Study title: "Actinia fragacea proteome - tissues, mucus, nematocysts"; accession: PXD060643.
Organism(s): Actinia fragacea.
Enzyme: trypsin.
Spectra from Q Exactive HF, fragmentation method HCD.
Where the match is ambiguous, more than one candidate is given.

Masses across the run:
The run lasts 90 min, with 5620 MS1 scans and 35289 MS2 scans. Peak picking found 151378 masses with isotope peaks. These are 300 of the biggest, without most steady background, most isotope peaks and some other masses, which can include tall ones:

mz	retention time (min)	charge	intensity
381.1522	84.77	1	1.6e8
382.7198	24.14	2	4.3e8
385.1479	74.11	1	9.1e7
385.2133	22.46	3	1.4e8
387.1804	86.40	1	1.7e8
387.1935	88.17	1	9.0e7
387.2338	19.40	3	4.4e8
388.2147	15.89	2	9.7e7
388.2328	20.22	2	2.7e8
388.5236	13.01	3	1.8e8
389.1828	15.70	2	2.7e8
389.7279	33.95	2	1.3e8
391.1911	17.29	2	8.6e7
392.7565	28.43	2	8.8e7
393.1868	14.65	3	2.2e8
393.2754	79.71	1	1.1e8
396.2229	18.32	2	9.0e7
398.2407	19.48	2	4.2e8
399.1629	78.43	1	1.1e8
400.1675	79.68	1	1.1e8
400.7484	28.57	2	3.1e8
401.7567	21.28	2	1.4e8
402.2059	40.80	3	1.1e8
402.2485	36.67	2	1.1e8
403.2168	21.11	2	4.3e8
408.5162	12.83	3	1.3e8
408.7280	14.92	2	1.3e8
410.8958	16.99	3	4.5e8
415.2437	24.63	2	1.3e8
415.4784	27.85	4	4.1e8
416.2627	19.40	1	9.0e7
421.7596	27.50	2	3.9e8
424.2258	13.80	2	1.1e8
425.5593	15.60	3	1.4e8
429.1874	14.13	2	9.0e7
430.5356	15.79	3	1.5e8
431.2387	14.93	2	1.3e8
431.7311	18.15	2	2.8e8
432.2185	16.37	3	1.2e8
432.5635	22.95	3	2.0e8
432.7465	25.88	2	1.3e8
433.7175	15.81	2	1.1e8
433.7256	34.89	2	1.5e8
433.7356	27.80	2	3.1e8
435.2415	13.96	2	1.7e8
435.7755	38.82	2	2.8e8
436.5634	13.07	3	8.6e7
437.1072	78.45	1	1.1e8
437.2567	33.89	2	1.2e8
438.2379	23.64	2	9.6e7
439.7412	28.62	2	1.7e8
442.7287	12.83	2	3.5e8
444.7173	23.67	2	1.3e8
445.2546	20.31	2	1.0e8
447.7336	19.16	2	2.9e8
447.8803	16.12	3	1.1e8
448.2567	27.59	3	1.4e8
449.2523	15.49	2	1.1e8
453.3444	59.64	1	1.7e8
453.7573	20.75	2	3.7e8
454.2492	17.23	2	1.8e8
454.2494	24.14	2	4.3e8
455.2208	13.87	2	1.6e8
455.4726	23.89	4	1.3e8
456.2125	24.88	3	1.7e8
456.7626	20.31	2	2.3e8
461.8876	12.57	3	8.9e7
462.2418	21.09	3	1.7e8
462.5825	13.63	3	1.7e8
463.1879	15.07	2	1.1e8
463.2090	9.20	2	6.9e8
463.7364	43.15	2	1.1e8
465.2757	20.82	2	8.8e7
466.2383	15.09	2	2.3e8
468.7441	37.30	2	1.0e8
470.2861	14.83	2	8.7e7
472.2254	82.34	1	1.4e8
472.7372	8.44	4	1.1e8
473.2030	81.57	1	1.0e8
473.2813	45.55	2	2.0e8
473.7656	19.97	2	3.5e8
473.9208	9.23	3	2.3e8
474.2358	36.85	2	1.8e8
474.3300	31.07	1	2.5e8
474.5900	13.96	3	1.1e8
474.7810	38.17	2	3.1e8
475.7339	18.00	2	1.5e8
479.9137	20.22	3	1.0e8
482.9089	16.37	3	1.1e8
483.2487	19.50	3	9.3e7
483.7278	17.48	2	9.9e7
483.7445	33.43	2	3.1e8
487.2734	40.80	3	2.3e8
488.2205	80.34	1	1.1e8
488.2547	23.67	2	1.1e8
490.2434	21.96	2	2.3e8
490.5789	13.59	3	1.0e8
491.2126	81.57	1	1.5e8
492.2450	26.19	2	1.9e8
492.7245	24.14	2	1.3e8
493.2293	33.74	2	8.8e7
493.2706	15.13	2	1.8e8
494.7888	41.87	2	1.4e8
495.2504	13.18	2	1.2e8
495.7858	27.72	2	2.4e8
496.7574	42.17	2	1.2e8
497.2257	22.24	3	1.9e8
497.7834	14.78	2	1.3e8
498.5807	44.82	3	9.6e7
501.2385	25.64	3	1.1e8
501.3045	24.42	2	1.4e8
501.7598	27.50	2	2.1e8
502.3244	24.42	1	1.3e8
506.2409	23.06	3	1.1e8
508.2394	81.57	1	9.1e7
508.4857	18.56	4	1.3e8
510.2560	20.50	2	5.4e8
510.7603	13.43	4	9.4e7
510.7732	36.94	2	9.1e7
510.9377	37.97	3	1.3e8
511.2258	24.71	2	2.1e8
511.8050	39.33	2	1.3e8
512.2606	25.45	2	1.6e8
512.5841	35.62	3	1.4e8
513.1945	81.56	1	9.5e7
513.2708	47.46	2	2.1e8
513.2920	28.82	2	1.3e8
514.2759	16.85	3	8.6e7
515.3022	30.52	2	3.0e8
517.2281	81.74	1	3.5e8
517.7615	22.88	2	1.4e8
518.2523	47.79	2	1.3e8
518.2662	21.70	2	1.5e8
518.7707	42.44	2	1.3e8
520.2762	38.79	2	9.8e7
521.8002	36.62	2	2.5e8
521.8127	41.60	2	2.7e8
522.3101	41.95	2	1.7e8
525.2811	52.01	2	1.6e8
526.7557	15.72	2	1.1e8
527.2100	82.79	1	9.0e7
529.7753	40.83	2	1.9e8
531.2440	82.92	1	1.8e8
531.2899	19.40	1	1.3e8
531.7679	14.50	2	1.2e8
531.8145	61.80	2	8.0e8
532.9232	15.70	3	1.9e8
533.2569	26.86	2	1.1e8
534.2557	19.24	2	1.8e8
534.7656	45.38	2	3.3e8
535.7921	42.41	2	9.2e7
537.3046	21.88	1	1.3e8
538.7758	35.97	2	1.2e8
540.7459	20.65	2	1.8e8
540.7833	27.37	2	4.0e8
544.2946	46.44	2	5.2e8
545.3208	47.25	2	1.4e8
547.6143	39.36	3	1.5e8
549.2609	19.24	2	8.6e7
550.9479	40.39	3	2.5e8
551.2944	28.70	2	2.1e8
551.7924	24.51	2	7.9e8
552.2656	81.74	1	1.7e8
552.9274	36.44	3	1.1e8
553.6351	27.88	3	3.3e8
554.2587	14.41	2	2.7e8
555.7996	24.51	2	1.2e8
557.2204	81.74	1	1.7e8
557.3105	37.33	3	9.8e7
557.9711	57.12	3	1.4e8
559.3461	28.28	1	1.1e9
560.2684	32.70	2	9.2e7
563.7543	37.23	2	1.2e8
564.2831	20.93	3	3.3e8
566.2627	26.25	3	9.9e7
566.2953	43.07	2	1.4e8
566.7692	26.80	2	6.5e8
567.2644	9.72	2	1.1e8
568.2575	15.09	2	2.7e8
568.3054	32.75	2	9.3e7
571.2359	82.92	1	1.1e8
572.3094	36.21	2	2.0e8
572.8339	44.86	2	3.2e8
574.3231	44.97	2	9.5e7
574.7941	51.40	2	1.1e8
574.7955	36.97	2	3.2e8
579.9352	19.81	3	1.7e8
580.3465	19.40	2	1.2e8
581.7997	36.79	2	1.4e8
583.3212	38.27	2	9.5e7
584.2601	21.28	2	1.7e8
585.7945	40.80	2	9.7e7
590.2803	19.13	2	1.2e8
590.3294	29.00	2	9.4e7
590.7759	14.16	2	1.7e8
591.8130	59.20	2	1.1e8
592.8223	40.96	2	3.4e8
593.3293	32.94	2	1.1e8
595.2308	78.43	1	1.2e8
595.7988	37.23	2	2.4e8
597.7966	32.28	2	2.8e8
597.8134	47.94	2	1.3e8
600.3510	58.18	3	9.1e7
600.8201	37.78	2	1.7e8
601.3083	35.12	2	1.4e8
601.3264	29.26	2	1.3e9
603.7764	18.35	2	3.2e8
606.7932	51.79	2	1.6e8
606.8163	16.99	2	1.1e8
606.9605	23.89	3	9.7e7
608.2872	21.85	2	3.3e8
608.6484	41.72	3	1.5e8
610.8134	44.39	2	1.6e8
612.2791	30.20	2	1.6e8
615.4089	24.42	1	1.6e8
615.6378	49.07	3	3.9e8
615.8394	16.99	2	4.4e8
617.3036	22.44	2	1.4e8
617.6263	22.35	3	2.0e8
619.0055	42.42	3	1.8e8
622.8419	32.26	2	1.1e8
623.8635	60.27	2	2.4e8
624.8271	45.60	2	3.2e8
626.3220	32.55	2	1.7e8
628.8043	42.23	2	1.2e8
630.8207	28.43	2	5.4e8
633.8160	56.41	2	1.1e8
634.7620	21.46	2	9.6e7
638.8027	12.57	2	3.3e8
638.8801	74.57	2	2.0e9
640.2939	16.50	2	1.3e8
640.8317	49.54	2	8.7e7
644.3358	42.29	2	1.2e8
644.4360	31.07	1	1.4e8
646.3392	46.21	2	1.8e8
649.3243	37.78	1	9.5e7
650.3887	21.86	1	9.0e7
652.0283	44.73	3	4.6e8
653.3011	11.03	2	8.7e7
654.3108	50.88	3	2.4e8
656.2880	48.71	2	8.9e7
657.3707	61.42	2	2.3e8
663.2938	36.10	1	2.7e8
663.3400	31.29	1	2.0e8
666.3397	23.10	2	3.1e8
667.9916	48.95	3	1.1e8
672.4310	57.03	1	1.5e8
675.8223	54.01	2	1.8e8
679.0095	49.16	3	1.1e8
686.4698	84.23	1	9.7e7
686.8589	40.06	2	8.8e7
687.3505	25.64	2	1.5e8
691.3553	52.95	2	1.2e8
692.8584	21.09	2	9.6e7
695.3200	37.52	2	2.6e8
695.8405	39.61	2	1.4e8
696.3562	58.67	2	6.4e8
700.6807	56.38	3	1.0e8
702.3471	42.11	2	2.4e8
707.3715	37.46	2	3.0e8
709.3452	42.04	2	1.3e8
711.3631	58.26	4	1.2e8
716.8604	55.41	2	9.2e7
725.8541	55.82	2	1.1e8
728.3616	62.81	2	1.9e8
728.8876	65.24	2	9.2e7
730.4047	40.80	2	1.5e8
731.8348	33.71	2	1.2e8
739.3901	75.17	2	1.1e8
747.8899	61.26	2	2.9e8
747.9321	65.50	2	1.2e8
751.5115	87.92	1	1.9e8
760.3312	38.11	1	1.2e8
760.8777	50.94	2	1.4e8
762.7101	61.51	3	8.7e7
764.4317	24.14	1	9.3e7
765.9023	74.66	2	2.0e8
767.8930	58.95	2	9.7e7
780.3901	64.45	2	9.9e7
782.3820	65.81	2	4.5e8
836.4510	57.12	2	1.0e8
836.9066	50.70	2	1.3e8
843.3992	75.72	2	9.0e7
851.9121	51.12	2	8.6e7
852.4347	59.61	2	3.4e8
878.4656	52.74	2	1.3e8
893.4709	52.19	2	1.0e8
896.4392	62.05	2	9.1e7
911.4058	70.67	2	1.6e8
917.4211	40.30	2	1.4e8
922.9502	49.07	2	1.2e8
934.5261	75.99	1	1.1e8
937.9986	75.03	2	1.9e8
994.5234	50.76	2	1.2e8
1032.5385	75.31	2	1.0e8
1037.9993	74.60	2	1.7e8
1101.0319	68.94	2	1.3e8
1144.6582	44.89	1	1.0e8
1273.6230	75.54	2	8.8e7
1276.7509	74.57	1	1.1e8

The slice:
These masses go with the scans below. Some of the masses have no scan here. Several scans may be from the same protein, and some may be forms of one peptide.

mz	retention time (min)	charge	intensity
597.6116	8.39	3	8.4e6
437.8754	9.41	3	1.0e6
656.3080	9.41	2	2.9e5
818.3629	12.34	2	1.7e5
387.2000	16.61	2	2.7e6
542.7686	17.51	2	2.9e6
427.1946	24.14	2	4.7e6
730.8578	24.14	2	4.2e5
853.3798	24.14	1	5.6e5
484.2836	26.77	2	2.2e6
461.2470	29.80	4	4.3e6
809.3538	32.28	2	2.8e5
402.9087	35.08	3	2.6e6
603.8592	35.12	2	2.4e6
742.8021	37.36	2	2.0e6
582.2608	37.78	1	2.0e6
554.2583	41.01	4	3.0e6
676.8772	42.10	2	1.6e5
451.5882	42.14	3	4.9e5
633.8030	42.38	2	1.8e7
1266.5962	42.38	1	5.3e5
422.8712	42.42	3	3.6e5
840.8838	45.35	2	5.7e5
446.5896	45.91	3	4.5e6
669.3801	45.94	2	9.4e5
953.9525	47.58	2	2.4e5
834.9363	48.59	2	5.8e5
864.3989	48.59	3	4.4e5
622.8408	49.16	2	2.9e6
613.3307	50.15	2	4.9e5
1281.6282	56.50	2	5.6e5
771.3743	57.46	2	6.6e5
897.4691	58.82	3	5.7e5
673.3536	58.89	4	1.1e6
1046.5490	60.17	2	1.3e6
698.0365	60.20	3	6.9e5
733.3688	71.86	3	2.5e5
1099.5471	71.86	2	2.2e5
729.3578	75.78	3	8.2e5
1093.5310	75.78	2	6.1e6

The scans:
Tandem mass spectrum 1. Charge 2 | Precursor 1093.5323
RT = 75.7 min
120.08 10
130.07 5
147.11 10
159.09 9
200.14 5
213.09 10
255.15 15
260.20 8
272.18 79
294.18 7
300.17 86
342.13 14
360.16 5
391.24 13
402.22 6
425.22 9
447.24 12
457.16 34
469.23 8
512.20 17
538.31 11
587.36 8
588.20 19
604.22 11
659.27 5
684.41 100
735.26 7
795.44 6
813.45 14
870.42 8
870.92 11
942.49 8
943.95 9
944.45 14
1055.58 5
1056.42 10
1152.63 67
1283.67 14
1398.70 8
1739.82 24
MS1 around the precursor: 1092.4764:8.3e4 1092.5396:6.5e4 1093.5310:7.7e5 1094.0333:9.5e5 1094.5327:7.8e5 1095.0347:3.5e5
Assignment: WLFPDEDMPLEEPPVMIK
Conf.: 99%
Source protein: Reticulocalbin-2-like (LOC116288785, A0A6P8HFX3, Actinia tenebrosa)
Fragment matches:
ion	m/z
y1 +K	147.11
y2 +I	260.20
y3 +M	391.24
y5 +PV	587.36
y6 +P	684.41
y7 +E	813.45
y8 +E	942.49
y9 +L	1055.58
y10 +P	1152.63
y11 +M	1283.67
y12 +D	1398.70
y15 +PDE	1739.82
y15^2	870.42
y16^2 +F	943.95
b2 +WL	300.17
b3 +F	447.24
y7-H2O	795.44
a2	272.18
internal-PD	213.09
internal-PPV	294.18
internal-PDE	342.13
internal-FPD	360.16
internal-PPVM	425.22
internal-PDED	457.16
internal-PLEE	469.23
internal-PPVMI	538.31
internal-PDEDM	588.20
imm(F)	120.08
imm(W)	159.09
y15^2 M+1	870.92
y16^2 M+1	944.45

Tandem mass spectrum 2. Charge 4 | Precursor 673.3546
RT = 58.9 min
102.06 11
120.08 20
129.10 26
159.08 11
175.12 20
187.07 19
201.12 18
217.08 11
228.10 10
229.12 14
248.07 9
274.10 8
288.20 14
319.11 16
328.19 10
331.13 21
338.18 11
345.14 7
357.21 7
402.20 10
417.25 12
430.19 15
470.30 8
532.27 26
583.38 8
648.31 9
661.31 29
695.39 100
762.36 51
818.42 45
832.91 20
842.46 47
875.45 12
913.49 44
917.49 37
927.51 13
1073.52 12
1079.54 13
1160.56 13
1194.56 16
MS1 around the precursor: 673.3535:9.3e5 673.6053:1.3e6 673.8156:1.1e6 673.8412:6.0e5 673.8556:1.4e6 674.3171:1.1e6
Assignment: LKDIITNEVDLNKDGFLTEDEIR
Conf.: 99%
Source protein: Reticulocalbin-2-like (LOC116288785, A0A6P8HFX3, Actinia tenebrosa)
Fragment matches:
ion	m/z
y1 +R	175.12
y2 +I	288.20
y3 +E	417.25
y4 +D	532.27
y5 +E	661.31
y6 +T	762.36
y7 +L	875.45
y9 +GF	1079.54
y10 +D	1194.56
y14^2	832.91
b3 +LKD	357.21
b4 +I	470.30
b5 +I	583.38
b8 +TNE	927.51
internal-VDL	328.19
internal-TNE	345.14
imm(E)	102.06
imm(F)	120.08
Probable second peptide in the scan: GESC(cam)AFPFIYR, charge 2, m/z 673.81; its peaks: b2 187.07, b3 274.10, y2 338.18, y5 695.39, y6 842.46, y7 913.49, y8 1073.52, y9 1160.56

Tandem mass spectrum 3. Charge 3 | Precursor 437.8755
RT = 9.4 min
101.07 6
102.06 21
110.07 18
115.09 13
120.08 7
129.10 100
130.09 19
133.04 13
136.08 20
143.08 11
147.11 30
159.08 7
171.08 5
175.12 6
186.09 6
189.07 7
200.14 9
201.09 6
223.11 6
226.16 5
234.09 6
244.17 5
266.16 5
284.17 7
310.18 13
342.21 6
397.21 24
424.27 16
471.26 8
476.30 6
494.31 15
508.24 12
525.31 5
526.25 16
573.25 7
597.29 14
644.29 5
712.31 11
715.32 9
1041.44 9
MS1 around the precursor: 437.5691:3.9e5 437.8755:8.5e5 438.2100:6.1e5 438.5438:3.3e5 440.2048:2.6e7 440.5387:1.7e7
Assignment: AAKAEEDAESYK
Conf.: 99%
Source protein: Tropomyosin-2-like (LOC116287308, A0A6P8H2K8, Actinia tenebrosa)
Fragment matches:
ion	m/z
y1 +K	147.11
y2 +Y	310.18
y3 +S	397.21
y4 +E	526.25
y5 +A	597.29
y6 +D	712.31
y9 +AEE	1041.44
b2 +AA	143.08
b4 +KA	342.21
b5 +E	471.26
b7 +ED	715.32
y1-H2O	129.10
y1-NH3	130.09
y4-H2O	508.24
a2	115.09
internal-AK	200.14
internal-AE	201.09
imm(E)	102.06
imm(Y)	136.08

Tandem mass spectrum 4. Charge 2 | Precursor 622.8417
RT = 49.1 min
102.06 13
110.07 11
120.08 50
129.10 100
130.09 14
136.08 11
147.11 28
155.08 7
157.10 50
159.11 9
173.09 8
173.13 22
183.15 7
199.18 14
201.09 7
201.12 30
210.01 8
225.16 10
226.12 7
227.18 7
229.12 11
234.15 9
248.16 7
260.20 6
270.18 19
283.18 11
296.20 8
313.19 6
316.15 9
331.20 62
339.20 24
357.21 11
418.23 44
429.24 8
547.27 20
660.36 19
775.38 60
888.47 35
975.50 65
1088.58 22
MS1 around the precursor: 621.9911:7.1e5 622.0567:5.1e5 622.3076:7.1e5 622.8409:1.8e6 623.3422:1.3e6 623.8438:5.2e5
Assignment: GVLSIDIESPSK
Conf.: 99%
Source protein: PC3-like endoprotease variant B (LOC116304938, A0A6P8ITN1, Actinia tenebrosa)
Fragment matches:
ion	m/z
y1 +K	147.11
y2 +S	234.15
y3 +P	331.20
y4 +S	418.23
y5 +E	547.27
y6 +I	660.36
y7 +D	775.38
y8 +I	888.47
y9 +S	975.50
y10 +L	1088.58
b2 +GV	157.10
b3 +L	270.18
b4 +S	357.21
y1-NH3	130.09
y3-H2O	313.19
b4-H2O	339.20
a2	129.10
internal-LS-CO	173.13
internal-LS	201.12
internal-ID	229.12
internal-SID	316.15
internal-LSID	429.24
imm(E)	102.06

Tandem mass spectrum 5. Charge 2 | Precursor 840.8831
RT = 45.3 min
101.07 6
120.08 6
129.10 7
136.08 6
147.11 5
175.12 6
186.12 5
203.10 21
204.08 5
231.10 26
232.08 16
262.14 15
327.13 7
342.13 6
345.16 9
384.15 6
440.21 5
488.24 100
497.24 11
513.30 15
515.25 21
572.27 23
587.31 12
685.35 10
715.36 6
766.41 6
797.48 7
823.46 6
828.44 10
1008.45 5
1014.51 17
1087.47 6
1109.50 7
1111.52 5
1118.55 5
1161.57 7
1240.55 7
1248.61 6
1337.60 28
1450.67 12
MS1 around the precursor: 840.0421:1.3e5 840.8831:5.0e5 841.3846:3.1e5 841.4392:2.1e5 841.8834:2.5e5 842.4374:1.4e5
Assignment: TESDSFGEIQVPEDK
Conf.: 99%
Source protein: fumarate hydratase (LOC116294387, A0A6P8HN98, Actinia tenebrosa)
Fragment matches:
ion	m/z
y1 +K	147.11
y2 +D	262.14
y4 +PE	488.24
y5 +V	587.31
y6 +Q	715.36
y7 +I	828.44
y9 +GE	1014.51
y10 +F	1161.57
y11 +S	1248.61
y13 +SD	1450.67
b2 +TE	231.10
y1-H2O	129.10
a2	203.10
internal-PED	342.13
imm(Q)	101.07
imm(F)	120.08

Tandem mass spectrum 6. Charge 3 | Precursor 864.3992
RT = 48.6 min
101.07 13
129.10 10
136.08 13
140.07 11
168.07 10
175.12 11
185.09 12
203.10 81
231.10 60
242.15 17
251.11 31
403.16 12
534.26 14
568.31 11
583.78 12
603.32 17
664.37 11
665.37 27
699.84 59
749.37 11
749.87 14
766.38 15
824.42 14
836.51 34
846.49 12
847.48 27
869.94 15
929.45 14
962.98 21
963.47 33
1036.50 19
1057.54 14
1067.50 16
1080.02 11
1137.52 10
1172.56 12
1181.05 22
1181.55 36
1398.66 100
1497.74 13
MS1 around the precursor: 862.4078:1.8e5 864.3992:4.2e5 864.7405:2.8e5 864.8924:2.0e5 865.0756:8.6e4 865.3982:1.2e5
Against scan 5, the neutral mass is about 910.42 Da heavier. Shared peaks include that scan's b2. Shifted by that mass: scan 5's y1 to 1057.54 (y9 here), y2 to 1172.56 (y10 here), y4 to 1398.66 (y12 here), y5 to 1497.74 (y13 here).
Assignment: TESDSFGEIQVPEDKYYGAQTAR
Conf.: 90%
Source protein: fumarate hydratase (LOC116294387, A0A6P8HN98, Actinia tenebrosa)
Fragment matches:
ion	m/z
y1 +R	175.12
y6	603.32
y7 +Y	766.38
y8 +Y	929.45
y9 +K	1057.54
y10 +D	1172.56
y12 +PE	1398.66
y12^2	699.84
y13 +V	1497.74
y13^2	749.37
y15^2 +IQ	869.94
y17^2 +GE	962.98
y18^2 +F	1036.50
y19^2 +S	1080.02
y20^2 +D	1137.52
y21^2 +S	1181.05
b2 +TE	231.10
a2	203.10
internal-IQ	242.15
imm(Q)	101.07
imm(Y)	136.08
y13^2 M+1	749.87
y17^2 M+1	963.47
y21^2 M+1	1181.55

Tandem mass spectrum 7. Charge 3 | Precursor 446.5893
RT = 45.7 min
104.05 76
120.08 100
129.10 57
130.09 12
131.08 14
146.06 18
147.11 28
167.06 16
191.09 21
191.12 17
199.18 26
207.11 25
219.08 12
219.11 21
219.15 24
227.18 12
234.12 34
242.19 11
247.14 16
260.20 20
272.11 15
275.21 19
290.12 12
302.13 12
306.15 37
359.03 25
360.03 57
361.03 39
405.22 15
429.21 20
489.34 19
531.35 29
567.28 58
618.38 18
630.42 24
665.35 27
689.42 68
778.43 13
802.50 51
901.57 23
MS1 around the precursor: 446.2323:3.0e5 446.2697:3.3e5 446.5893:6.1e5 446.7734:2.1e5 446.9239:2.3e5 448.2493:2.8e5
Assignment: MSAFVIAETLKK
Conf.: 99%
Source protein: Reticulocalbin-2-like (LOC116288785, A0A6P8HFX3, Actinia tenebrosa)
Fragment matches:
ion	m/z
y1 +K	147.11
y2 +K	275.21
y4 +TL	489.34
y5 +E	618.38
y6 +A	689.42
y7 +I	802.50
y8 +V	901.57
b2 +MS	219.08
b3 +A	290.12
y1-H2O	129.10
y1-NH3	130.09
b3-H2O	272.11
a2	191.09
internal-AF-CO	191.12
internal-AF	219.11
internal-FV-CO	219.15
internal-LK	242.19
internal-FV	247.14
internal-AET	302.13
internal-SAF	306.15
internal-SAFV	405.22
imm(M)	104.05
imm(F)	120.08

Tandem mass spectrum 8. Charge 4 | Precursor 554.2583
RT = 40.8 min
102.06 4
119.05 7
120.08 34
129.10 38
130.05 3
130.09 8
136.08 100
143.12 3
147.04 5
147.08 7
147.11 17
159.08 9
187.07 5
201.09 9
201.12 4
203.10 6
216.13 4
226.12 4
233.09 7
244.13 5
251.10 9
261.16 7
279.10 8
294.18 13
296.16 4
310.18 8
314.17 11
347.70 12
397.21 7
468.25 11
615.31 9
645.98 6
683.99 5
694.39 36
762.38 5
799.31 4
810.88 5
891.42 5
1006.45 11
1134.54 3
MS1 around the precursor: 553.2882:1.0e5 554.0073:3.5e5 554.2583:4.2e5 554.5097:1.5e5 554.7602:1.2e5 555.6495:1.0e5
Assignment: YDADKDGDLSKDEFFASYK
Conf.: 90%
Source protein: Reticulocalbin-2-like (LOC116288785, A0A6P8HFX3, Actinia tenebrosa)
Fragment matches:
ion	m/z
y1 +K	147.11
y2 +Y	310.18
y3 +S	397.21
y4 +A	468.25
y5 +F	615.31
y6 +F	762.38
y7 +E	891.42
y8 +D	1006.45
y9 +K	1134.54
y17^3	645.98
b2 +YD	279.10
y1-H2O	129.10
y1-NH3	130.09
y2-NH3^2	147.08
a2	251.10
internal-AS	159.08
internal-DA	187.07
internal-LS	201.12
internal-SK	216.13
internal-DK	244.13
imm(E)	102.06
imm(F)	120.08
imm(Y)	136.08

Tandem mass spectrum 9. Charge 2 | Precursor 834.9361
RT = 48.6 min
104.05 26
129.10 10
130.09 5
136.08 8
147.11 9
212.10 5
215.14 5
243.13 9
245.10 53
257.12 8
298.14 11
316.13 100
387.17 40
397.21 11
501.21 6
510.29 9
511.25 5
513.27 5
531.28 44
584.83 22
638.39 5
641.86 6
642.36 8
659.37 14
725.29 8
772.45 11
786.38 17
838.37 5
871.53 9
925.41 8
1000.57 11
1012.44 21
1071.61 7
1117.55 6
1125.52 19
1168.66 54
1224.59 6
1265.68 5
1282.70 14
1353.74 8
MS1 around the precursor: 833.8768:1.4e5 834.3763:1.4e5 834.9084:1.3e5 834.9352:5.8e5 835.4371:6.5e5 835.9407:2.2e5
Assignment: (ac)-AMAANPAEVLKPSAEK
Conf.: 99%
Source protein: NACHT, LRR and PYD domains-containing protein 12-like (LOC116298583, A0A6P8I4Y3, Actinia tenebrosa)
Fragment matches:
ion	m/z
y1 +K	147.11
y5	531.28
y6 +K	659.37
y7 +L	772.45
y8 +V	871.53
y9 +E	1000.57
y10 +A	1071.61
y11 +P	1168.66
y11^2	584.83
y12 +N	1282.70
y12^2	641.86
y13 +A	1353.74
b2 +(ac)-AM	245.10
b3 +A	316.13
b4 +A	387.17
b5 +N	501.21
y1-H2O	129.10
y1-NH3	130.09
y5-H2O	513.27
y12-NH3	1265.68
internal-NP	212.10
internal-AAN	257.12
internal-PAE	298.14
internal-PAEV	397.21
internal-PAEVL	510.29
internal-PAEVLK	638.39
imm(M)	104.05
y12^2 M+1	642.36

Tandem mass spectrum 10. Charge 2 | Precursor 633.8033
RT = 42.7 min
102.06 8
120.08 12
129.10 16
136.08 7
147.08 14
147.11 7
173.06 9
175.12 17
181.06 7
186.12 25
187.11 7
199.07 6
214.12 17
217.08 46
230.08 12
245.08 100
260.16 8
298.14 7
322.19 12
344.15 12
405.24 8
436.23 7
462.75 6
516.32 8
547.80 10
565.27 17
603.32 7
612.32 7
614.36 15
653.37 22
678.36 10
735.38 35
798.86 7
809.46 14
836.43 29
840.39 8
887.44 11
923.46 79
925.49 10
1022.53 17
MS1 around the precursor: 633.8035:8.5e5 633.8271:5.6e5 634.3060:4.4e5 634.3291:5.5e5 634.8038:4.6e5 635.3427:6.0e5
Assignment: DEVSTGIENFR
Conf.: 99%
Source protein: Tropomyosin-2-like (LOC116287308, A0A6P8H2K8, Actinia tenebrosa)
Fragment matches:
ion	m/z
y1 +R	175.12
y2 +F	322.19
y3 +N	436.23
y4 +E	565.27
y5 +I	678.36
y6 +G	735.38
y7 +T	836.43
y8 +S	923.46
y9 +V	1022.53
b2 +DE	245.08
b3 +V	344.15
a2	217.08
internal-VS	187.11
imm(E)	102.06
imm(F)	120.08

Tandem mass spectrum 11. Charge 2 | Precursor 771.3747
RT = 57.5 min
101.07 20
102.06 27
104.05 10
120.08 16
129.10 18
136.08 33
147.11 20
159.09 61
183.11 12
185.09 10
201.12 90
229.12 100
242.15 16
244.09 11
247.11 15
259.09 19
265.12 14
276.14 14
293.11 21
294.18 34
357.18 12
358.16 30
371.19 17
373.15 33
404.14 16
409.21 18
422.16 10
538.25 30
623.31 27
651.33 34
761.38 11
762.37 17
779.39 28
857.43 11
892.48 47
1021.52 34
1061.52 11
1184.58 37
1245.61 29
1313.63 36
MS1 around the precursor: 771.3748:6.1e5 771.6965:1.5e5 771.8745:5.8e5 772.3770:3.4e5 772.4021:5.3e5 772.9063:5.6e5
Assignment: unknown

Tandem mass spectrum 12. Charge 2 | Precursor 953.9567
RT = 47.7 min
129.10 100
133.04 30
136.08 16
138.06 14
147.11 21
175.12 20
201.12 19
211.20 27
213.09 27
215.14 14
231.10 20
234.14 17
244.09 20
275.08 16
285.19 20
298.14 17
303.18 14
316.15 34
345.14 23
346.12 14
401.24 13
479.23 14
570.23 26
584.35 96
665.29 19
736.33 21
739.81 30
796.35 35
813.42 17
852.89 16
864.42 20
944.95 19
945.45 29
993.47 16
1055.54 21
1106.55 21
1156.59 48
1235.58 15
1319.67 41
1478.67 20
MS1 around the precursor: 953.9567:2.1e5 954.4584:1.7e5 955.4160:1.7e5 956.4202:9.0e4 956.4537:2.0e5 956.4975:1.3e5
Assignment: ISDIDQELEKAGENMSK
Conf.: 99%
Source protein: Tropomyosin-2-like (LOC116287308, A0A6P8H2K8, Actinia tenebrosa)
Fragment matches:
ion	m/z
y1 +K	147.11
y2 +S	234.14
y4 +NM	479.23
y6 +GE	665.29
y7 +A	736.33
y8 +K	864.42
y9 +E	993.47
y10 +L	1106.55
y11 +E	1235.58
y13 +DQ	1478.67
b2 +IS	201.12
b3 +D	316.15
y1-H2O	129.10
b3-H2O	298.14
precursor-H2O^2	944.95
precursor-NH3^2	945.45

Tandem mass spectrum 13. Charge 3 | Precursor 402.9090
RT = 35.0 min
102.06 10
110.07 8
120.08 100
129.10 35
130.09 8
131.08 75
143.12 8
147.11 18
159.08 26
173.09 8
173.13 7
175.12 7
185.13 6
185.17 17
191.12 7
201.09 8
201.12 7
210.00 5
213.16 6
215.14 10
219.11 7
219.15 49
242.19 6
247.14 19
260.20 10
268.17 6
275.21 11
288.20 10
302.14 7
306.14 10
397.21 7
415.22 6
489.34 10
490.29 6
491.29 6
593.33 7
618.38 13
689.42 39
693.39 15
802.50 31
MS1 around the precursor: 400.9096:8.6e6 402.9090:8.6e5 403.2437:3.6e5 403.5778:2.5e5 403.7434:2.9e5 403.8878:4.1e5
Against scan 7, this peptide measures about 131.04 Da lighter. The peaks in common include that scan's y1, y2, y4, y5, y6 and y7. Shifted by that mass: scan 7's b3 to 159.08 (b2 here).
Assignment: SAFVIAETLKK
Conf.: 99%
Source protein: Reticulocalbin-2-like (LOC116288785, A0A6P8HFX3, Actinia tenebrosa)
Fragment matches:
ion	m/z
y1 +K	147.11
y2 +K	275.21
y4 +TL	489.34
y5 +E	618.38
y6 +A	689.42
y7 +I	802.50
b2 +SA	159.08
b3 +F	306.14
y1-H2O	129.10
y1-NH3	130.09
a2	131.08
internal-AE-CO	173.09
internal-IA	185.13
internal-VI-CO	185.17
internal-AF-CO	191.12
internal-AE	201.09
internal-VI	213.16
internal-TL	215.14
internal-AF	219.11
internal-FV-CO	219.15
internal-LK	242.19
internal-FV	247.14
internal-AET	302.14
internal-IAET	415.22
imm(E)	102.06
imm(F)	120.08

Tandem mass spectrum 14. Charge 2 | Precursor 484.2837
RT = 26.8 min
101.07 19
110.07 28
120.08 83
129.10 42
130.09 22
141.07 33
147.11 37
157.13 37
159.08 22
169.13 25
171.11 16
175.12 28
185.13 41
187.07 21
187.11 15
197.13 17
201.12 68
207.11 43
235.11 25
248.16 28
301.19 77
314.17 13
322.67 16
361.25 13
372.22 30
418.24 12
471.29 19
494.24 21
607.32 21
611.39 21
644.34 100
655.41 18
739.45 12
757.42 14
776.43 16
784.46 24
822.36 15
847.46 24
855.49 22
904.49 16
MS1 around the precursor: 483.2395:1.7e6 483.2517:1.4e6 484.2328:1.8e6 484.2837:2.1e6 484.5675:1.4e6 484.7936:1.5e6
Assignment: DLQHIITK
Conf.: 99%
Source protein: PC3-like endoprotease variant B (LOC116304938, A0A6P8ITN1, Actinia tenebrosa)
Fragment matches:
ion	m/z
y1 +K	147.11
y2 +T	248.16
y3 +I	361.25
y5 +HI	611.39
y6 +Q	739.45
b4	494.24
b5 +I	607.32
y1-H2O	129.10
y1-NH3	130.09
a2	201.12
imm(Q)	101.07
imm(H)	110.07

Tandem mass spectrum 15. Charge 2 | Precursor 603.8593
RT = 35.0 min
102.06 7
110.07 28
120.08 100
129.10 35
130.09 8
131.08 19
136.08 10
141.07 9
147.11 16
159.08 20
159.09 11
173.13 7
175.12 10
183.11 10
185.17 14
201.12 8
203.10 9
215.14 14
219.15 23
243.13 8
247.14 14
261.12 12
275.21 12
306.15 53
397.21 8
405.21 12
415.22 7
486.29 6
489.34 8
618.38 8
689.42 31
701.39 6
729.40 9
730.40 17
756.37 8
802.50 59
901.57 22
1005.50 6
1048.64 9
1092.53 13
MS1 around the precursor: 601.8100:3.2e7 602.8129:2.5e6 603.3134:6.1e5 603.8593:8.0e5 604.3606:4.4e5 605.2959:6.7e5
The same neutral mass as scan 13, in a different charge state and at about the same time. Shared peaks include that scan's b2, b3, y1, y2, y4, y5, y6 and y7.
Assignment: SAFVIAETLKK
Conf.: 99%
Source protein: Reticulocalbin-2-like (LOC116288785, A0A6P8HFX3, Actinia tenebrosa)
Fragment matches:
ion	m/z
y1 +K	147.11
y2 +K	275.21
y4 +TL	489.34
y5 +E	618.38
y6 +A	689.42
y7 +I	802.50
y8 +V	901.57
y9 +F	1048.64
b2 +SA	159.08
b3 +F	306.15
b4 +V	405.21
y1-H2O	129.10
y1-NH3	130.09
b2-H2O	141.07
a2	131.08
internal-TL	215.14
internal-FV-CO	219.15
internal-FV	247.14
internal-IAET	415.22
imm(E)	102.06
imm(F)	120.08

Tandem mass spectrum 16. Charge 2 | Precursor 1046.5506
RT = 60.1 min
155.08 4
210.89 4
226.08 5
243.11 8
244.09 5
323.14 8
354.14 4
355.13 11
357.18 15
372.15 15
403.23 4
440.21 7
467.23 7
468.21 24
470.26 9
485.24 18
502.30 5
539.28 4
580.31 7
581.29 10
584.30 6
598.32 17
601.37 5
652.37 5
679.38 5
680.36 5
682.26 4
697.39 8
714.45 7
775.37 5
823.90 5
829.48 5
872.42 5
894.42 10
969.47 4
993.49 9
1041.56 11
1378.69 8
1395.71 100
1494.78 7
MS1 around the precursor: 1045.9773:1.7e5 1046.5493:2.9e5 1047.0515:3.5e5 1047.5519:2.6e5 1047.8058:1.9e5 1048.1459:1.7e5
Assignment: QNELLVPGAEPDDIVVANAK
Conf.: 99%
Source protein: Protein phosphatase 1 regulatory subunit 12B-like (LOC116303721, A0A6P8IQ22, Actinia tenebrosa)
Fragment matches:
ion	m/z
y4	403.23
y5 +V	502.30
y6 +V	601.37
y7 +I	714.45
y8 +D	829.48
y10 +PD	1041.56
y14	1395.71
y15 +V	1494.78
b2 +QN	243.11
b3 +E	372.15
b4 +L	485.24
b5 +L	598.32
b6 +V	697.39
y14-NH3	1378.69
b2-NH3	226.08
b3-H2O	354.14
b3-NH3	355.13
b4-H2O	467.23
b4-NH3	468.21
b5-H2O	580.31
b5-NH3	581.29
b6-H2O	679.38
b6-NH3	680.36
internal-NE	244.09
internal-NEL	357.18
internal-NELL	470.26

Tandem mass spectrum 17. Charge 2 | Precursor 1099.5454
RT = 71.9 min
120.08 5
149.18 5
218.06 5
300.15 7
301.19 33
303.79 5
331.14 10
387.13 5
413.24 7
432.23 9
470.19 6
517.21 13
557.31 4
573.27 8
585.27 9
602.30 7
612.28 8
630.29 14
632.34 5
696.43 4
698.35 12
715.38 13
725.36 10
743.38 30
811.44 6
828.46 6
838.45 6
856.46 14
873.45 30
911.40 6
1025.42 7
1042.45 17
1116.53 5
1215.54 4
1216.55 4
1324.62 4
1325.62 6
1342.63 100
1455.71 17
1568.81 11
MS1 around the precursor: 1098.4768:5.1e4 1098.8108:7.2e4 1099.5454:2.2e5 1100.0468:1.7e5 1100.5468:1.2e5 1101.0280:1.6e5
Assignment: C(cam)GLGELLLPENEPGSSIMPGK
Conf.: 99%
Source protein: fumarate hydratase (LOC116294387, A0A6P8HN98, Actinia tenebrosa)
Fragment matches:
ion	m/z
y3 +PGK	301.19
y4 +M	432.23
y6 +SI	632.34
y9 +PGS	873.45
y11 +NE	1116.53
y13 +PE	1342.63
y14 +L	1455.71
y15 +L	1568.81
b2 +C(cam)G	218.06
b3 +L	331.14
b5 +GE	517.21
b6 +L	630.29
b7 +L	743.38
b8 +L	856.46
y13-H2O	1324.62
b6-H2O	612.28
b7-H2O	725.36
b8-H2O	838.45
a6	602.30
a7	715.38
a8	828.46
internal-LGE	300.15
internal-LGEL	413.24
internal-PENE	470.19
internal-PGSSIM	573.27
y13-H2O M+1	1325.62

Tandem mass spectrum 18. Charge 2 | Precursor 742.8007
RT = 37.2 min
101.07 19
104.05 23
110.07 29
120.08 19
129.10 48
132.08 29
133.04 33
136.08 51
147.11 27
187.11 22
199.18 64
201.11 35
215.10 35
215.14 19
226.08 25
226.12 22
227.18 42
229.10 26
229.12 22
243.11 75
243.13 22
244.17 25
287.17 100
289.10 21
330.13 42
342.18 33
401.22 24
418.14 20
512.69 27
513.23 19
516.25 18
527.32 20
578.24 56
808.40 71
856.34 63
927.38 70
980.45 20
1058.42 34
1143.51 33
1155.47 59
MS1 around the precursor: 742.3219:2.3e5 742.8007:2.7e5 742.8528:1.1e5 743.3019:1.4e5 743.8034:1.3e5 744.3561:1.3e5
Assignment: VDDPMANGGDHDEL
Conf.: 90%
Source protein: Reticulocalbin-2-like (LOC116288785, A0A6P8HFX3, Actinia tenebrosa)
Fragment matches:
ion	m/z
y4	513.23
y8	856.34
y9 +A	927.38
y10 +M	1058.42
y11 +P	1155.47
y11^2	578.24
b2 +VD	215.10
b3 +D	330.13
y2-H2O	243.13
a2	187.11
internal-ANG	243.11
imm(M)	104.05
imm(H)	110.07

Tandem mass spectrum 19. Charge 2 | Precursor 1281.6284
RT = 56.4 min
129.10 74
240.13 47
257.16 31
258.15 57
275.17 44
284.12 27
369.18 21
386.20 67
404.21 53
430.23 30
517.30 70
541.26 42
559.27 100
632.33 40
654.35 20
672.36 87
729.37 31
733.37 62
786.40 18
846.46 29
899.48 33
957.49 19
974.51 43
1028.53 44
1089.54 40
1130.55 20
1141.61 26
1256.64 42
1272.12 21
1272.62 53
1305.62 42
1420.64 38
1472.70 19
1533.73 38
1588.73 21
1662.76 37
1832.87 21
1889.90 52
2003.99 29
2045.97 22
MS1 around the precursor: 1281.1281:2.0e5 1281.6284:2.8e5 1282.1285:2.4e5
Assignment: ATEKELGGLELDTDDQLTN(deam)IEQK at M+1
Conf.: 90%
Source protein: Tropomyosin-2-like (LOC116287308, A0A6P8H2K8, Actinia tenebrosa)
Fragment matches:
ion	m/z
y2 +QK	275.17
y3 +E	404.21
y4 +I	517.30
y5 +N(deam)	632.33
y6 +T	733.37
y7 +L	846.46
y8 +Q	974.51
y9 +D	1089.54
y11 +TD	1305.62
y12 +D	1420.64
y13 +L	1533.73
y14 +E	1662.76
y16 +GL	1832.87
y17 +G	1889.90
y20^2 +KEL	1130.55
b4	430.23
b5 +E	559.27
b6 +L	672.36
b7 +G	729.37
b8 +G	786.40
b9 +L	899.48
b10 +E	1028.53
b11 +L	1141.61
b12 +D	1256.64
b14 +TD	1472.70
y1-H2O	129.10
y2-H2O	257.16
y2-NH3	258.15
y3-H2O	386.20
y8-NH3	957.49
b3-H2O	284.12
b5-H2O	541.26
b6-H2O	654.35
precursor-H2O^2	1272.12
precursor-NH3^2	1272.62

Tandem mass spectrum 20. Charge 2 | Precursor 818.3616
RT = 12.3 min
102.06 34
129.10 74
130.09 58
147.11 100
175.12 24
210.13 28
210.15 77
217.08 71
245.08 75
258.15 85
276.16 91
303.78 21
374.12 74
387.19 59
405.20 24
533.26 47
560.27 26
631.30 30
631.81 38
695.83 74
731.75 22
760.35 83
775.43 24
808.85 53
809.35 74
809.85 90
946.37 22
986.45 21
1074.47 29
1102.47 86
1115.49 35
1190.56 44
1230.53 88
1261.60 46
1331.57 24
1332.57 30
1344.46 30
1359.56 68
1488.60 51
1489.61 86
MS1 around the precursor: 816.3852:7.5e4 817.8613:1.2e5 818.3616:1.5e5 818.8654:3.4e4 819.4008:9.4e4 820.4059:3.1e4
Assignment: DEEASEREGVQEEK at M+1
Conf.: 99%
Source protein: Tropomyosin-2-like (LOC116287308, A0A6P8H2K8, Actinia tenebrosa)
Fragment matches:
ion	m/z
y1 +K	147.11
y2 +E	276.16
y3 +E	405.20
y4 +Q	533.26
y10	1190.56
y11 +A	1261.60
y11^2	631.30
y12^2 +E	695.83
y13^2 +E	760.35
b2 +DE	245.08
b3 +E	374.12
b8	946.37
b10 +GV	1102.47
b11 +Q	1230.53
b12 +E	1359.56
b13 +E	1488.60
y1-H2O	129.10
y1-NH3	130.09
y2-H2O	258.15
y3-H2O	387.19
a2	217.08
a10	1074.47
a12	1331.57
precursor-H2O^2	808.85
precursor-NH3^2	809.35
imm(E)	102.06
y11^2 M+1	631.81
precursor-NH3^2 M+1	809.85
a12 M+1	1332.57
b13 M+1	1489.61

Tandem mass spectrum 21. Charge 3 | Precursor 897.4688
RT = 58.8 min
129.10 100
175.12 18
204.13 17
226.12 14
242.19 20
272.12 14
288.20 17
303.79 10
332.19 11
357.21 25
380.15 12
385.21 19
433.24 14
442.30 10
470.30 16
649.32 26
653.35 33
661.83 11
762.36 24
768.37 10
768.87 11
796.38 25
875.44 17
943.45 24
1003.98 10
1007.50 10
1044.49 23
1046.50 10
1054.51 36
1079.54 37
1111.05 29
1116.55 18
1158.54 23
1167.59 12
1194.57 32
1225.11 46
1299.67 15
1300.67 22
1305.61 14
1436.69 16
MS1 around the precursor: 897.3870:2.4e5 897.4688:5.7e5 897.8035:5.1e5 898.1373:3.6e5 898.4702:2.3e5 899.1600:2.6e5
The same neutral mass as scan 2, in a different charge state and at about the same time. The peaks in common include scan 2's b3, b4, y1, y2, y6, y7, y9 and y10.
Assignment: LKDIITNEVDLNKDGFLTEDEIR
Conf.: 99%
Source protein: Reticulocalbin-2-like (LOC116288785, A0A6P8HFX3, Actinia tenebrosa)
Fragment matches:
ion	m/z
y1 +R	175.12
y2 +I	288.20
y6	762.36
y7 +L	875.44
y9 +GF	1079.54
y10 +D	1194.57
y11^2 +K	661.83
y12 +N	1436.69
y17^2	1003.98
y18^2 +T	1054.51
y19^2 +I	1111.05
y20^2 +I	1167.59
y21^2 +D	1225.11
b2 +LK	242.19
b3 +D	357.21
b4 +I	470.30
a4	442.30

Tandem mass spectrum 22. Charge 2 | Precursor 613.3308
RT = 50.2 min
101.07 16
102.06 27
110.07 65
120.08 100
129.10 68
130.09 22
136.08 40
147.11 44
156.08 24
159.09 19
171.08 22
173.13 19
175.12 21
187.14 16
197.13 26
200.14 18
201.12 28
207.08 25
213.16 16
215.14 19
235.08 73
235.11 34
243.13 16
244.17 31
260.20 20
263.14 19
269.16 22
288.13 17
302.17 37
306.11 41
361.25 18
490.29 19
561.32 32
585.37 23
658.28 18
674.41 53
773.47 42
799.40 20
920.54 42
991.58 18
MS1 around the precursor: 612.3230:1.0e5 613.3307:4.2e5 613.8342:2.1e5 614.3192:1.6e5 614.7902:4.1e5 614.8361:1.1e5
Assignment: M(ox)SAFVIAETLK
Conf.: 99%
Source protein: Reticulocalbin-2-like (LOC116288785, A0A6P8HFX3, Actinia tenebrosa)
Fragment matches:
ion	m/z
y1 +K	147.11
y2 +L	260.20
y3 +T	361.25
y4 +E	490.29
y5 +A	561.32
y6 +I	674.41
y7 +V	773.47
y8 +F	920.54
y9 +A	991.58
b2 +M(ox)S	235.08
b3 +A	306.11
y1-H2O	129.10
y1-NH3	130.09
b2-CH4SO	171.08
a2	207.08
internal-TL-CO	187.14
internal-TL-H2O	197.13
internal-VI	213.16
internal-TL	215.14
imm(E)	102.06
imm(F)	120.08

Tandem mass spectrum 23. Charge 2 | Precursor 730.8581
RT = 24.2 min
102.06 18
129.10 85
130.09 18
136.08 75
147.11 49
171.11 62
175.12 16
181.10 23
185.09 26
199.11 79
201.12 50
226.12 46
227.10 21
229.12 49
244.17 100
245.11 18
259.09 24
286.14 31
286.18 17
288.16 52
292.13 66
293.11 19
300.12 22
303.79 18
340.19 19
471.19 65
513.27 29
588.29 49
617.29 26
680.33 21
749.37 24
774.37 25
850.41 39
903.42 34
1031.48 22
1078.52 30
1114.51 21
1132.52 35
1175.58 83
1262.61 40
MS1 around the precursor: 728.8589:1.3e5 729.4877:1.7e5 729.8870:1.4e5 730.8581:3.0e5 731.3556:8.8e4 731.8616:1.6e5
Assignment: TPSPDLTTTSSEPK
Conf.: 99%
Source protein: RanBP-type and C3HC4-type zinc finger-containing protein 1 (LOC116304755, A0A6P8IU05, Actinia tenebrosa)
Fragment matches:
ion	m/z
y1 +K	147.11
y2 +P	244.17
y7	749.37
y8 +T	850.41
y10 +DL	1078.52
y11 +P	1175.58
y11^2	588.29
y12 +S	1262.61
y13^2 +P	680.33
b2 +TP	199.11
b3 +S	286.14
y1-H2O	129.10
y1-NH3	130.09
b2-H2O	181.10
a2	171.11
internal-PS	185.09
internal-DL-CO	201.12
internal-EP	227.10
internal-DL	229.12
internal-SPD	300.12
imm(E)	102.06

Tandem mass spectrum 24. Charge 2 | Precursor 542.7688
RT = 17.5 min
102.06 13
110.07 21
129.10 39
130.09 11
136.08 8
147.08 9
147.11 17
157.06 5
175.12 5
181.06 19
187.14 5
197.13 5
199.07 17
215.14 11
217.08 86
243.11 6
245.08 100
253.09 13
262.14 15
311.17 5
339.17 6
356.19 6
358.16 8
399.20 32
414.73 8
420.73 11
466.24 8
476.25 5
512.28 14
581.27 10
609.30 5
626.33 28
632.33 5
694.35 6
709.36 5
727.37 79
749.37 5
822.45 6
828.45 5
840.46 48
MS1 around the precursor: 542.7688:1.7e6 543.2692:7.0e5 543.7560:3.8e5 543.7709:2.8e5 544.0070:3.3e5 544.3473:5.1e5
Assignment: none found

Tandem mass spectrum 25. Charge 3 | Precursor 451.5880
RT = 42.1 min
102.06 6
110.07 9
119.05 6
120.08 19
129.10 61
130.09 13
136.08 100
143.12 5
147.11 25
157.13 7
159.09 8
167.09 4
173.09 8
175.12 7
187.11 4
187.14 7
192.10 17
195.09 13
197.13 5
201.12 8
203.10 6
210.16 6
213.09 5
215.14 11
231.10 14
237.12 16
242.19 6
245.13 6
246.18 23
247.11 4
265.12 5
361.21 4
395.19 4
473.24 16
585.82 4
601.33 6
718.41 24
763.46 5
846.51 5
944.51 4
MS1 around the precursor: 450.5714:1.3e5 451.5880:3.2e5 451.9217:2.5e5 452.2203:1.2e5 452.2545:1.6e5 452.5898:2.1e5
Assignment: YTEIKPFIDVK
Conf.: 99%
Source protein: MICOS complex subunit MIC60 (LOC116307369, A0A6P8J1K4, Actinia tenebrosa)
Fragment matches:
ion	m/z
y1 +K	147.11
y2 +V	246.18
y3 +D	361.21
y6 +PFI	718.41
y7 +K	846.51
b2 +YT	265.12
y1-H2O	129.10
y1-NH3	130.09
b2-H2O	247.11
a2	237.12
internal-TE-CO	203.10
internal-TE-H2O	213.09
internal-TE	231.10
internal-IK	242.19
internal-PF	245.13
internal-PFID	473.24
imm(E)	102.06
imm(F)	120.08
imm(Y)	136.08

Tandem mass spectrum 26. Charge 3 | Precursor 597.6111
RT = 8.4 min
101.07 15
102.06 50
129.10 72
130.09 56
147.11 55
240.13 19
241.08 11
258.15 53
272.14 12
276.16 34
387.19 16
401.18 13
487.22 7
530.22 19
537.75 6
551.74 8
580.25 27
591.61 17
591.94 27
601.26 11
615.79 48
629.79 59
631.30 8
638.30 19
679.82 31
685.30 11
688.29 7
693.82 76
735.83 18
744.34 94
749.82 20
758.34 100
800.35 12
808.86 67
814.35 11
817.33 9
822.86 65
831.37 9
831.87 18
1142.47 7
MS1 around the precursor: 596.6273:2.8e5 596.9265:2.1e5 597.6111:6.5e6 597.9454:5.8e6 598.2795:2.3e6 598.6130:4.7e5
Assignment: RDEEASEREGVQEEK
Conf.: 99%
Source protein: Tropomyosin-2-like (LOC116287308, A0A6P8H2K8, Actinia tenebrosa)
Fragment matches:
ion	m/z
y1 +K	147.11
y2 +E	276.16
y11^2	631.30
b2 +RD	272.14
b3 +E	401.18
b4 +E	530.22
b5 +A	601.26
b6 +S	688.29
b7 +E	817.33
b8^2 +R	487.22
b9^2 +E	551.74
b10^2 +G	580.25
b11^2 +V	629.79
b12^2 +Q	693.82
b13^2 +E	758.34
b14^2 +E	822.86
y1-H2O	129.10
y1-NH3	130.09
y2-H2O	258.15
y3-H2O	387.19
y14-H2O^2	808.86
b10-NH3	1142.47
b12-NH3^2	685.30
b13-NH3^2	749.82
b14-NH3^2	814.35
precursor-H2O^3	591.61
precursor-NH3^3	591.94
imm(Q)	101.07
imm(E)	102.06

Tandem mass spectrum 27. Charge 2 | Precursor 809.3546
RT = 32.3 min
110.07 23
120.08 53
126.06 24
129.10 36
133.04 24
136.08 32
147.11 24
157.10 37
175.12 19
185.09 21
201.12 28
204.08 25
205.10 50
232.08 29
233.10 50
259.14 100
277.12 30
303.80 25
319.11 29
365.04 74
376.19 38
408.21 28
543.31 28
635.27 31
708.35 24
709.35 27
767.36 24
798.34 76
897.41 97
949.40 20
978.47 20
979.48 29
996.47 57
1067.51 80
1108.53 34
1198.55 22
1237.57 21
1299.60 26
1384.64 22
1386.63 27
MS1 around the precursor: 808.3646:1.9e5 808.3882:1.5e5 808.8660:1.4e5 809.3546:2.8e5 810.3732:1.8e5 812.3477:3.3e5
Assignment: C(cam)ASTMAVVYSGDSGGR
Conf.: 99%
Source protein: PC3-like endoprotease variant B (LOC116304938, A0A6P8ITN1, Actinia tenebrosa)
Fragment matches:
ion	m/z
y1 +R	175.12
y4 +SGG	376.19
y7 +SGD	635.27
y8 +Y	798.34
y9 +V	897.41
y10 +V	996.47
y11 +A	1067.51
y12 +M	1198.55
y13 +T	1299.60
y14 +S	1386.63
b2 +C(cam)A	232.08
b3 +S	319.11
y10-H2O	978.47
a1	133.04
a2	204.08
internal-TM-CO	205.10
internal-TM	233.10
imm(Y)	136.08

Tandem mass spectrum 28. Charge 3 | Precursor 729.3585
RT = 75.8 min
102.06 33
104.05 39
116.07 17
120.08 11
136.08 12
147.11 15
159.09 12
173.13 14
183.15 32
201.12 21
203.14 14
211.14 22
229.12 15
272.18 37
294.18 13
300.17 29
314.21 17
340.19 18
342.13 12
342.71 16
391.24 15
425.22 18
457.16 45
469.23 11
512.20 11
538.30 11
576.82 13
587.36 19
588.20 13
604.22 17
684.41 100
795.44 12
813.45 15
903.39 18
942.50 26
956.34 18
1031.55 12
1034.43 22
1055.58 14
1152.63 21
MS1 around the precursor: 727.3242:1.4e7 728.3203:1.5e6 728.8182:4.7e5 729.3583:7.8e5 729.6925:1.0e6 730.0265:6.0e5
The same neutral mass as scan 1, in a different charge state and at about the same time. Recurring here: scan 1's y1, y3, y5, y6, y7, y8, y9 and y10.
Assignment: WLFPDEDMPLEEPPVMIK
Conf.: 99%
Source protein: Reticulocalbin-2-like (LOC116288785, A0A6P8HFX3, Actinia tenebrosa)
Fragment matches:
ion	m/z
y1 +K	147.11
y3 +MI	391.24
y5 +PV	587.36
y5^2	294.18
y6 +P	684.41
y6^2	342.71
y7 +E	813.45
y8 +E	942.50
y9 +L	1055.58
y10 +P	1152.63
y10^2	576.82
b2 +WL	300.17
b7	903.39
b8 +M	1034.43
y7-H2O	795.44
a2	272.18
internal-PL-CO	183.15
internal-PL	211.14
internal-PLE	340.19
internal-PDE	342.13
internal-PPVM	425.22
internal-PDED	457.16
internal-PLEE	469.23
internal-PPVMI	538.30
internal-PDEDM	588.20
imm(E)	102.06
imm(M)	104.05
imm(F)	120.08
imm(W)	159.09

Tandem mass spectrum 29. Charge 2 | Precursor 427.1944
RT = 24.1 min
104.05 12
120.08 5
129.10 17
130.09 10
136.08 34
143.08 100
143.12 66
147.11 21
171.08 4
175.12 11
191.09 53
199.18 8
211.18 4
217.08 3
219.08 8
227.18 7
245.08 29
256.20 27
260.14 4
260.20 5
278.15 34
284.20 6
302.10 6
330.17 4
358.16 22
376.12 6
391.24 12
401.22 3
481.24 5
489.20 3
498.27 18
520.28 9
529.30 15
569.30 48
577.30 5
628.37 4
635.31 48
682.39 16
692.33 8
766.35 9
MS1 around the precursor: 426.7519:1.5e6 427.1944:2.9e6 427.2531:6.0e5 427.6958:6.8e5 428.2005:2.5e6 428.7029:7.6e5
Assignment: SMDEIMK
Conf.: 99%
Source protein: Reticulocalbin-2-like (LOC116288785, A0A6P8HFX3, Actinia tenebrosa)
Fragment matches:
ion	m/z
y1 +K	147.11
y2 +M	278.15
y3 +I	391.24
y4 +E	520.28
y5 +D	635.31
y6 +M	766.35
b2 +SM	219.08
y1-H2O	129.10
y1-NH3	130.09
y2-H2O	260.14
a2	191.09
internal-DEI	358.16
internal-MDE	376.12
internal-MDEI	489.20
imm(M)	104.05

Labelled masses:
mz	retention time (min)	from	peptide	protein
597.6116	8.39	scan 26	RDEEASEREGVQEEK	Tropomyosin-2-like (A0A6P8H2K8)
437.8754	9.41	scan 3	AAKAEEDAESYK	Tropomyosin-2-like (A0A6P8H2K8)
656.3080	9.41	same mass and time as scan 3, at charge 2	AAKAEEDAESYK	Tropomyosin-2-like (A0A6P8H2K8)
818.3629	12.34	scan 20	DEEASEREGVQEEK at M+1	Tropomyosin-2-like (A0A6P8H2K8)
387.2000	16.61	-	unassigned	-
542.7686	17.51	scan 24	unassigned	-
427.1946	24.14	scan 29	SMDEIMK	Reticulocalbin-2-like (A0A6P8HFX3)
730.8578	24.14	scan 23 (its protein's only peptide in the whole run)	TPSPDLTTTSSEPK	RanBP-type and C3HC4-type zinc finger-containing protein 1 (A0A6P8IU05) (rests on one peptide)
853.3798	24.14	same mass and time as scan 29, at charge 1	SMDEIMK	Reticulocalbin-2-like (A0A6P8HFX3)
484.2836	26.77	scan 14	DLQHIITK	PC3-like endoprotease variant B (A0A6P8ITN1)
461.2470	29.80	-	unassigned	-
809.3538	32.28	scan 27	C(cam)ASTMAVVYSGDSGGR	PC3-like endoprotease variant B (A0A6P8ITN1)
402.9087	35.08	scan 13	SAFVIAETLKK	Reticulocalbin-2-like (A0A6P8HFX3)
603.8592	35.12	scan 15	SAFVIAETLKK	Reticulocalbin-2-like (A0A6P8HFX3)
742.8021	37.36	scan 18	VDDPMANGGDHDEL	Reticulocalbin-2-like (A0A6P8HFX3)
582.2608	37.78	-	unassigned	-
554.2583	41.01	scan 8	YDADKDGDLSKDEFFASYK	Reticulocalbin-2-like (A0A6P8HFX3)
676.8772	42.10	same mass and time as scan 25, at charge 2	YTEIKPFIDVK	MICOS complex subunit MIC60 (A0A6P8J1K4)
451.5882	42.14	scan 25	YTEIKPFIDVK	MICOS complex subunit MIC60 (A0A6P8J1K4)
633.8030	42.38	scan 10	DEVSTGIENFR	Tropomyosin-2-like (A0A6P8H2K8)
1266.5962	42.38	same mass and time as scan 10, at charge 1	DEVSTGIENFR	Tropomyosin-2-like (A0A6P8H2K8)
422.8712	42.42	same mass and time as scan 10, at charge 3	DEVSTGIENFR	Tropomyosin-2-like (A0A6P8H2K8)
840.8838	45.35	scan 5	TESDSFGEIQVPEDK	fumarate hydratase (A0A6P8HN98)
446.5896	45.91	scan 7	MSAFVIAETLKK	Reticulocalbin-2-like (A0A6P8HFX3)
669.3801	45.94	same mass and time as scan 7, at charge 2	MSAFVIAETLKK	Reticulocalbin-2-like (A0A6P8HFX3)
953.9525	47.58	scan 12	ISDIDQELEKAGENMSK	Tropomyosin-2-like (A0A6P8H2K8)
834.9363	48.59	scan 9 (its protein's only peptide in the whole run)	(ac)-AMAANPAEVLKPSAEK	NACHT, LRR and PYD domains-containing protein 12-like (A0A6P8I4Y3) (rests on one peptide)
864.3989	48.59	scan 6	TESDSFGEIQVPEDKYYGAQTAR	fumarate hydratase (A0A6P8HN98)
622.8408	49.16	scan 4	GVLSIDIESPSK	PC3-like endoprotease variant B (A0A6P8ITN1)
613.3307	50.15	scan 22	M(ox)SAFVIAETLK	Reticulocalbin-2-like (A0A6P8HFX3)
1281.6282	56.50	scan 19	ATEKELGGLELDTDDQLTN(deam)IEQK at M+1	Tropomyosin-2-like (A0A6P8H2K8)
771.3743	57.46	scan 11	unassigned	-
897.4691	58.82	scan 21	LKDIITNEVDLNKDGFLTEDEIR	Reticulocalbin-2-like (A0A6P8HFX3)
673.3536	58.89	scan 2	LKDIITNEVDLNKDGFLTEDEIR	Reticulocalbin-2-like (A0A6P8HFX3)
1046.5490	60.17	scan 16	QNELLVPGAEPDDIVVANAK	Protein phosphatase 1 regulatory subunit 12B-like (A0A6P8IQ22)
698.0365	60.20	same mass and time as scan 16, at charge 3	QNELLVPGAEPDDIVVANAK	Protein phosphatase 1 regulatory subunit 12B-like (A0A6P8IQ22)
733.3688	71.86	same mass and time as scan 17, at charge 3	C(cam)GLGELLLPENEPGSSIMPGK	fumarate hydratase (A0A6P8HN98)
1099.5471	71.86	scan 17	C(cam)GLGELLLPENEPGSSIMPGK	fumarate hydratase (A0A6P8HN98)
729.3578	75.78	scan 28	WLFPDEDMPLEEPPVMIK	Reticulocalbin-2-like (A0A6P8HFX3)
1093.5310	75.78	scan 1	WLFPDEDMPLEEPPVMIK	Reticulocalbin-2-like (A0A6P8HFX3)

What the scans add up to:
- Scans 1, 2, 7, 8, 13, 15, 18, 21, 22, 28 and 29: 8 peptides of Reticulocalbin-2-like (LOC116288785, A0A6P8HFX3, Actinia tenebrosa). These scans cover residues 146-168, 253-283, 317-334, 345-351 and 357-370 of its 370 residues.
- Scans 3, 10, 12, 19, 20 and 26: 6 peptides of Tropomyosin-2-like (LOC116287308, A0A6P8H2K8, Actinia tenebrosa). These scans cover residues 41-52, 88-110, 153-169, 173-187 and 217-227 of its 248 residues.
- Scans 4, 14 and 27: 3 peptides of PC3-like endoprotease variant B (LOC116304938, A0A6P8ITN1, Actinia tenebrosa). These scans cover residues 358-373, 421-428 and 534-545 of its 695 residues.
- Scans 5, 6 and 17: 3 peptides of fumarate hydratase (LOC116294387, A0A6P8HN98, Actinia tenebrosa). These scans cover residues 40-62 and 339-359 of its 498 residues.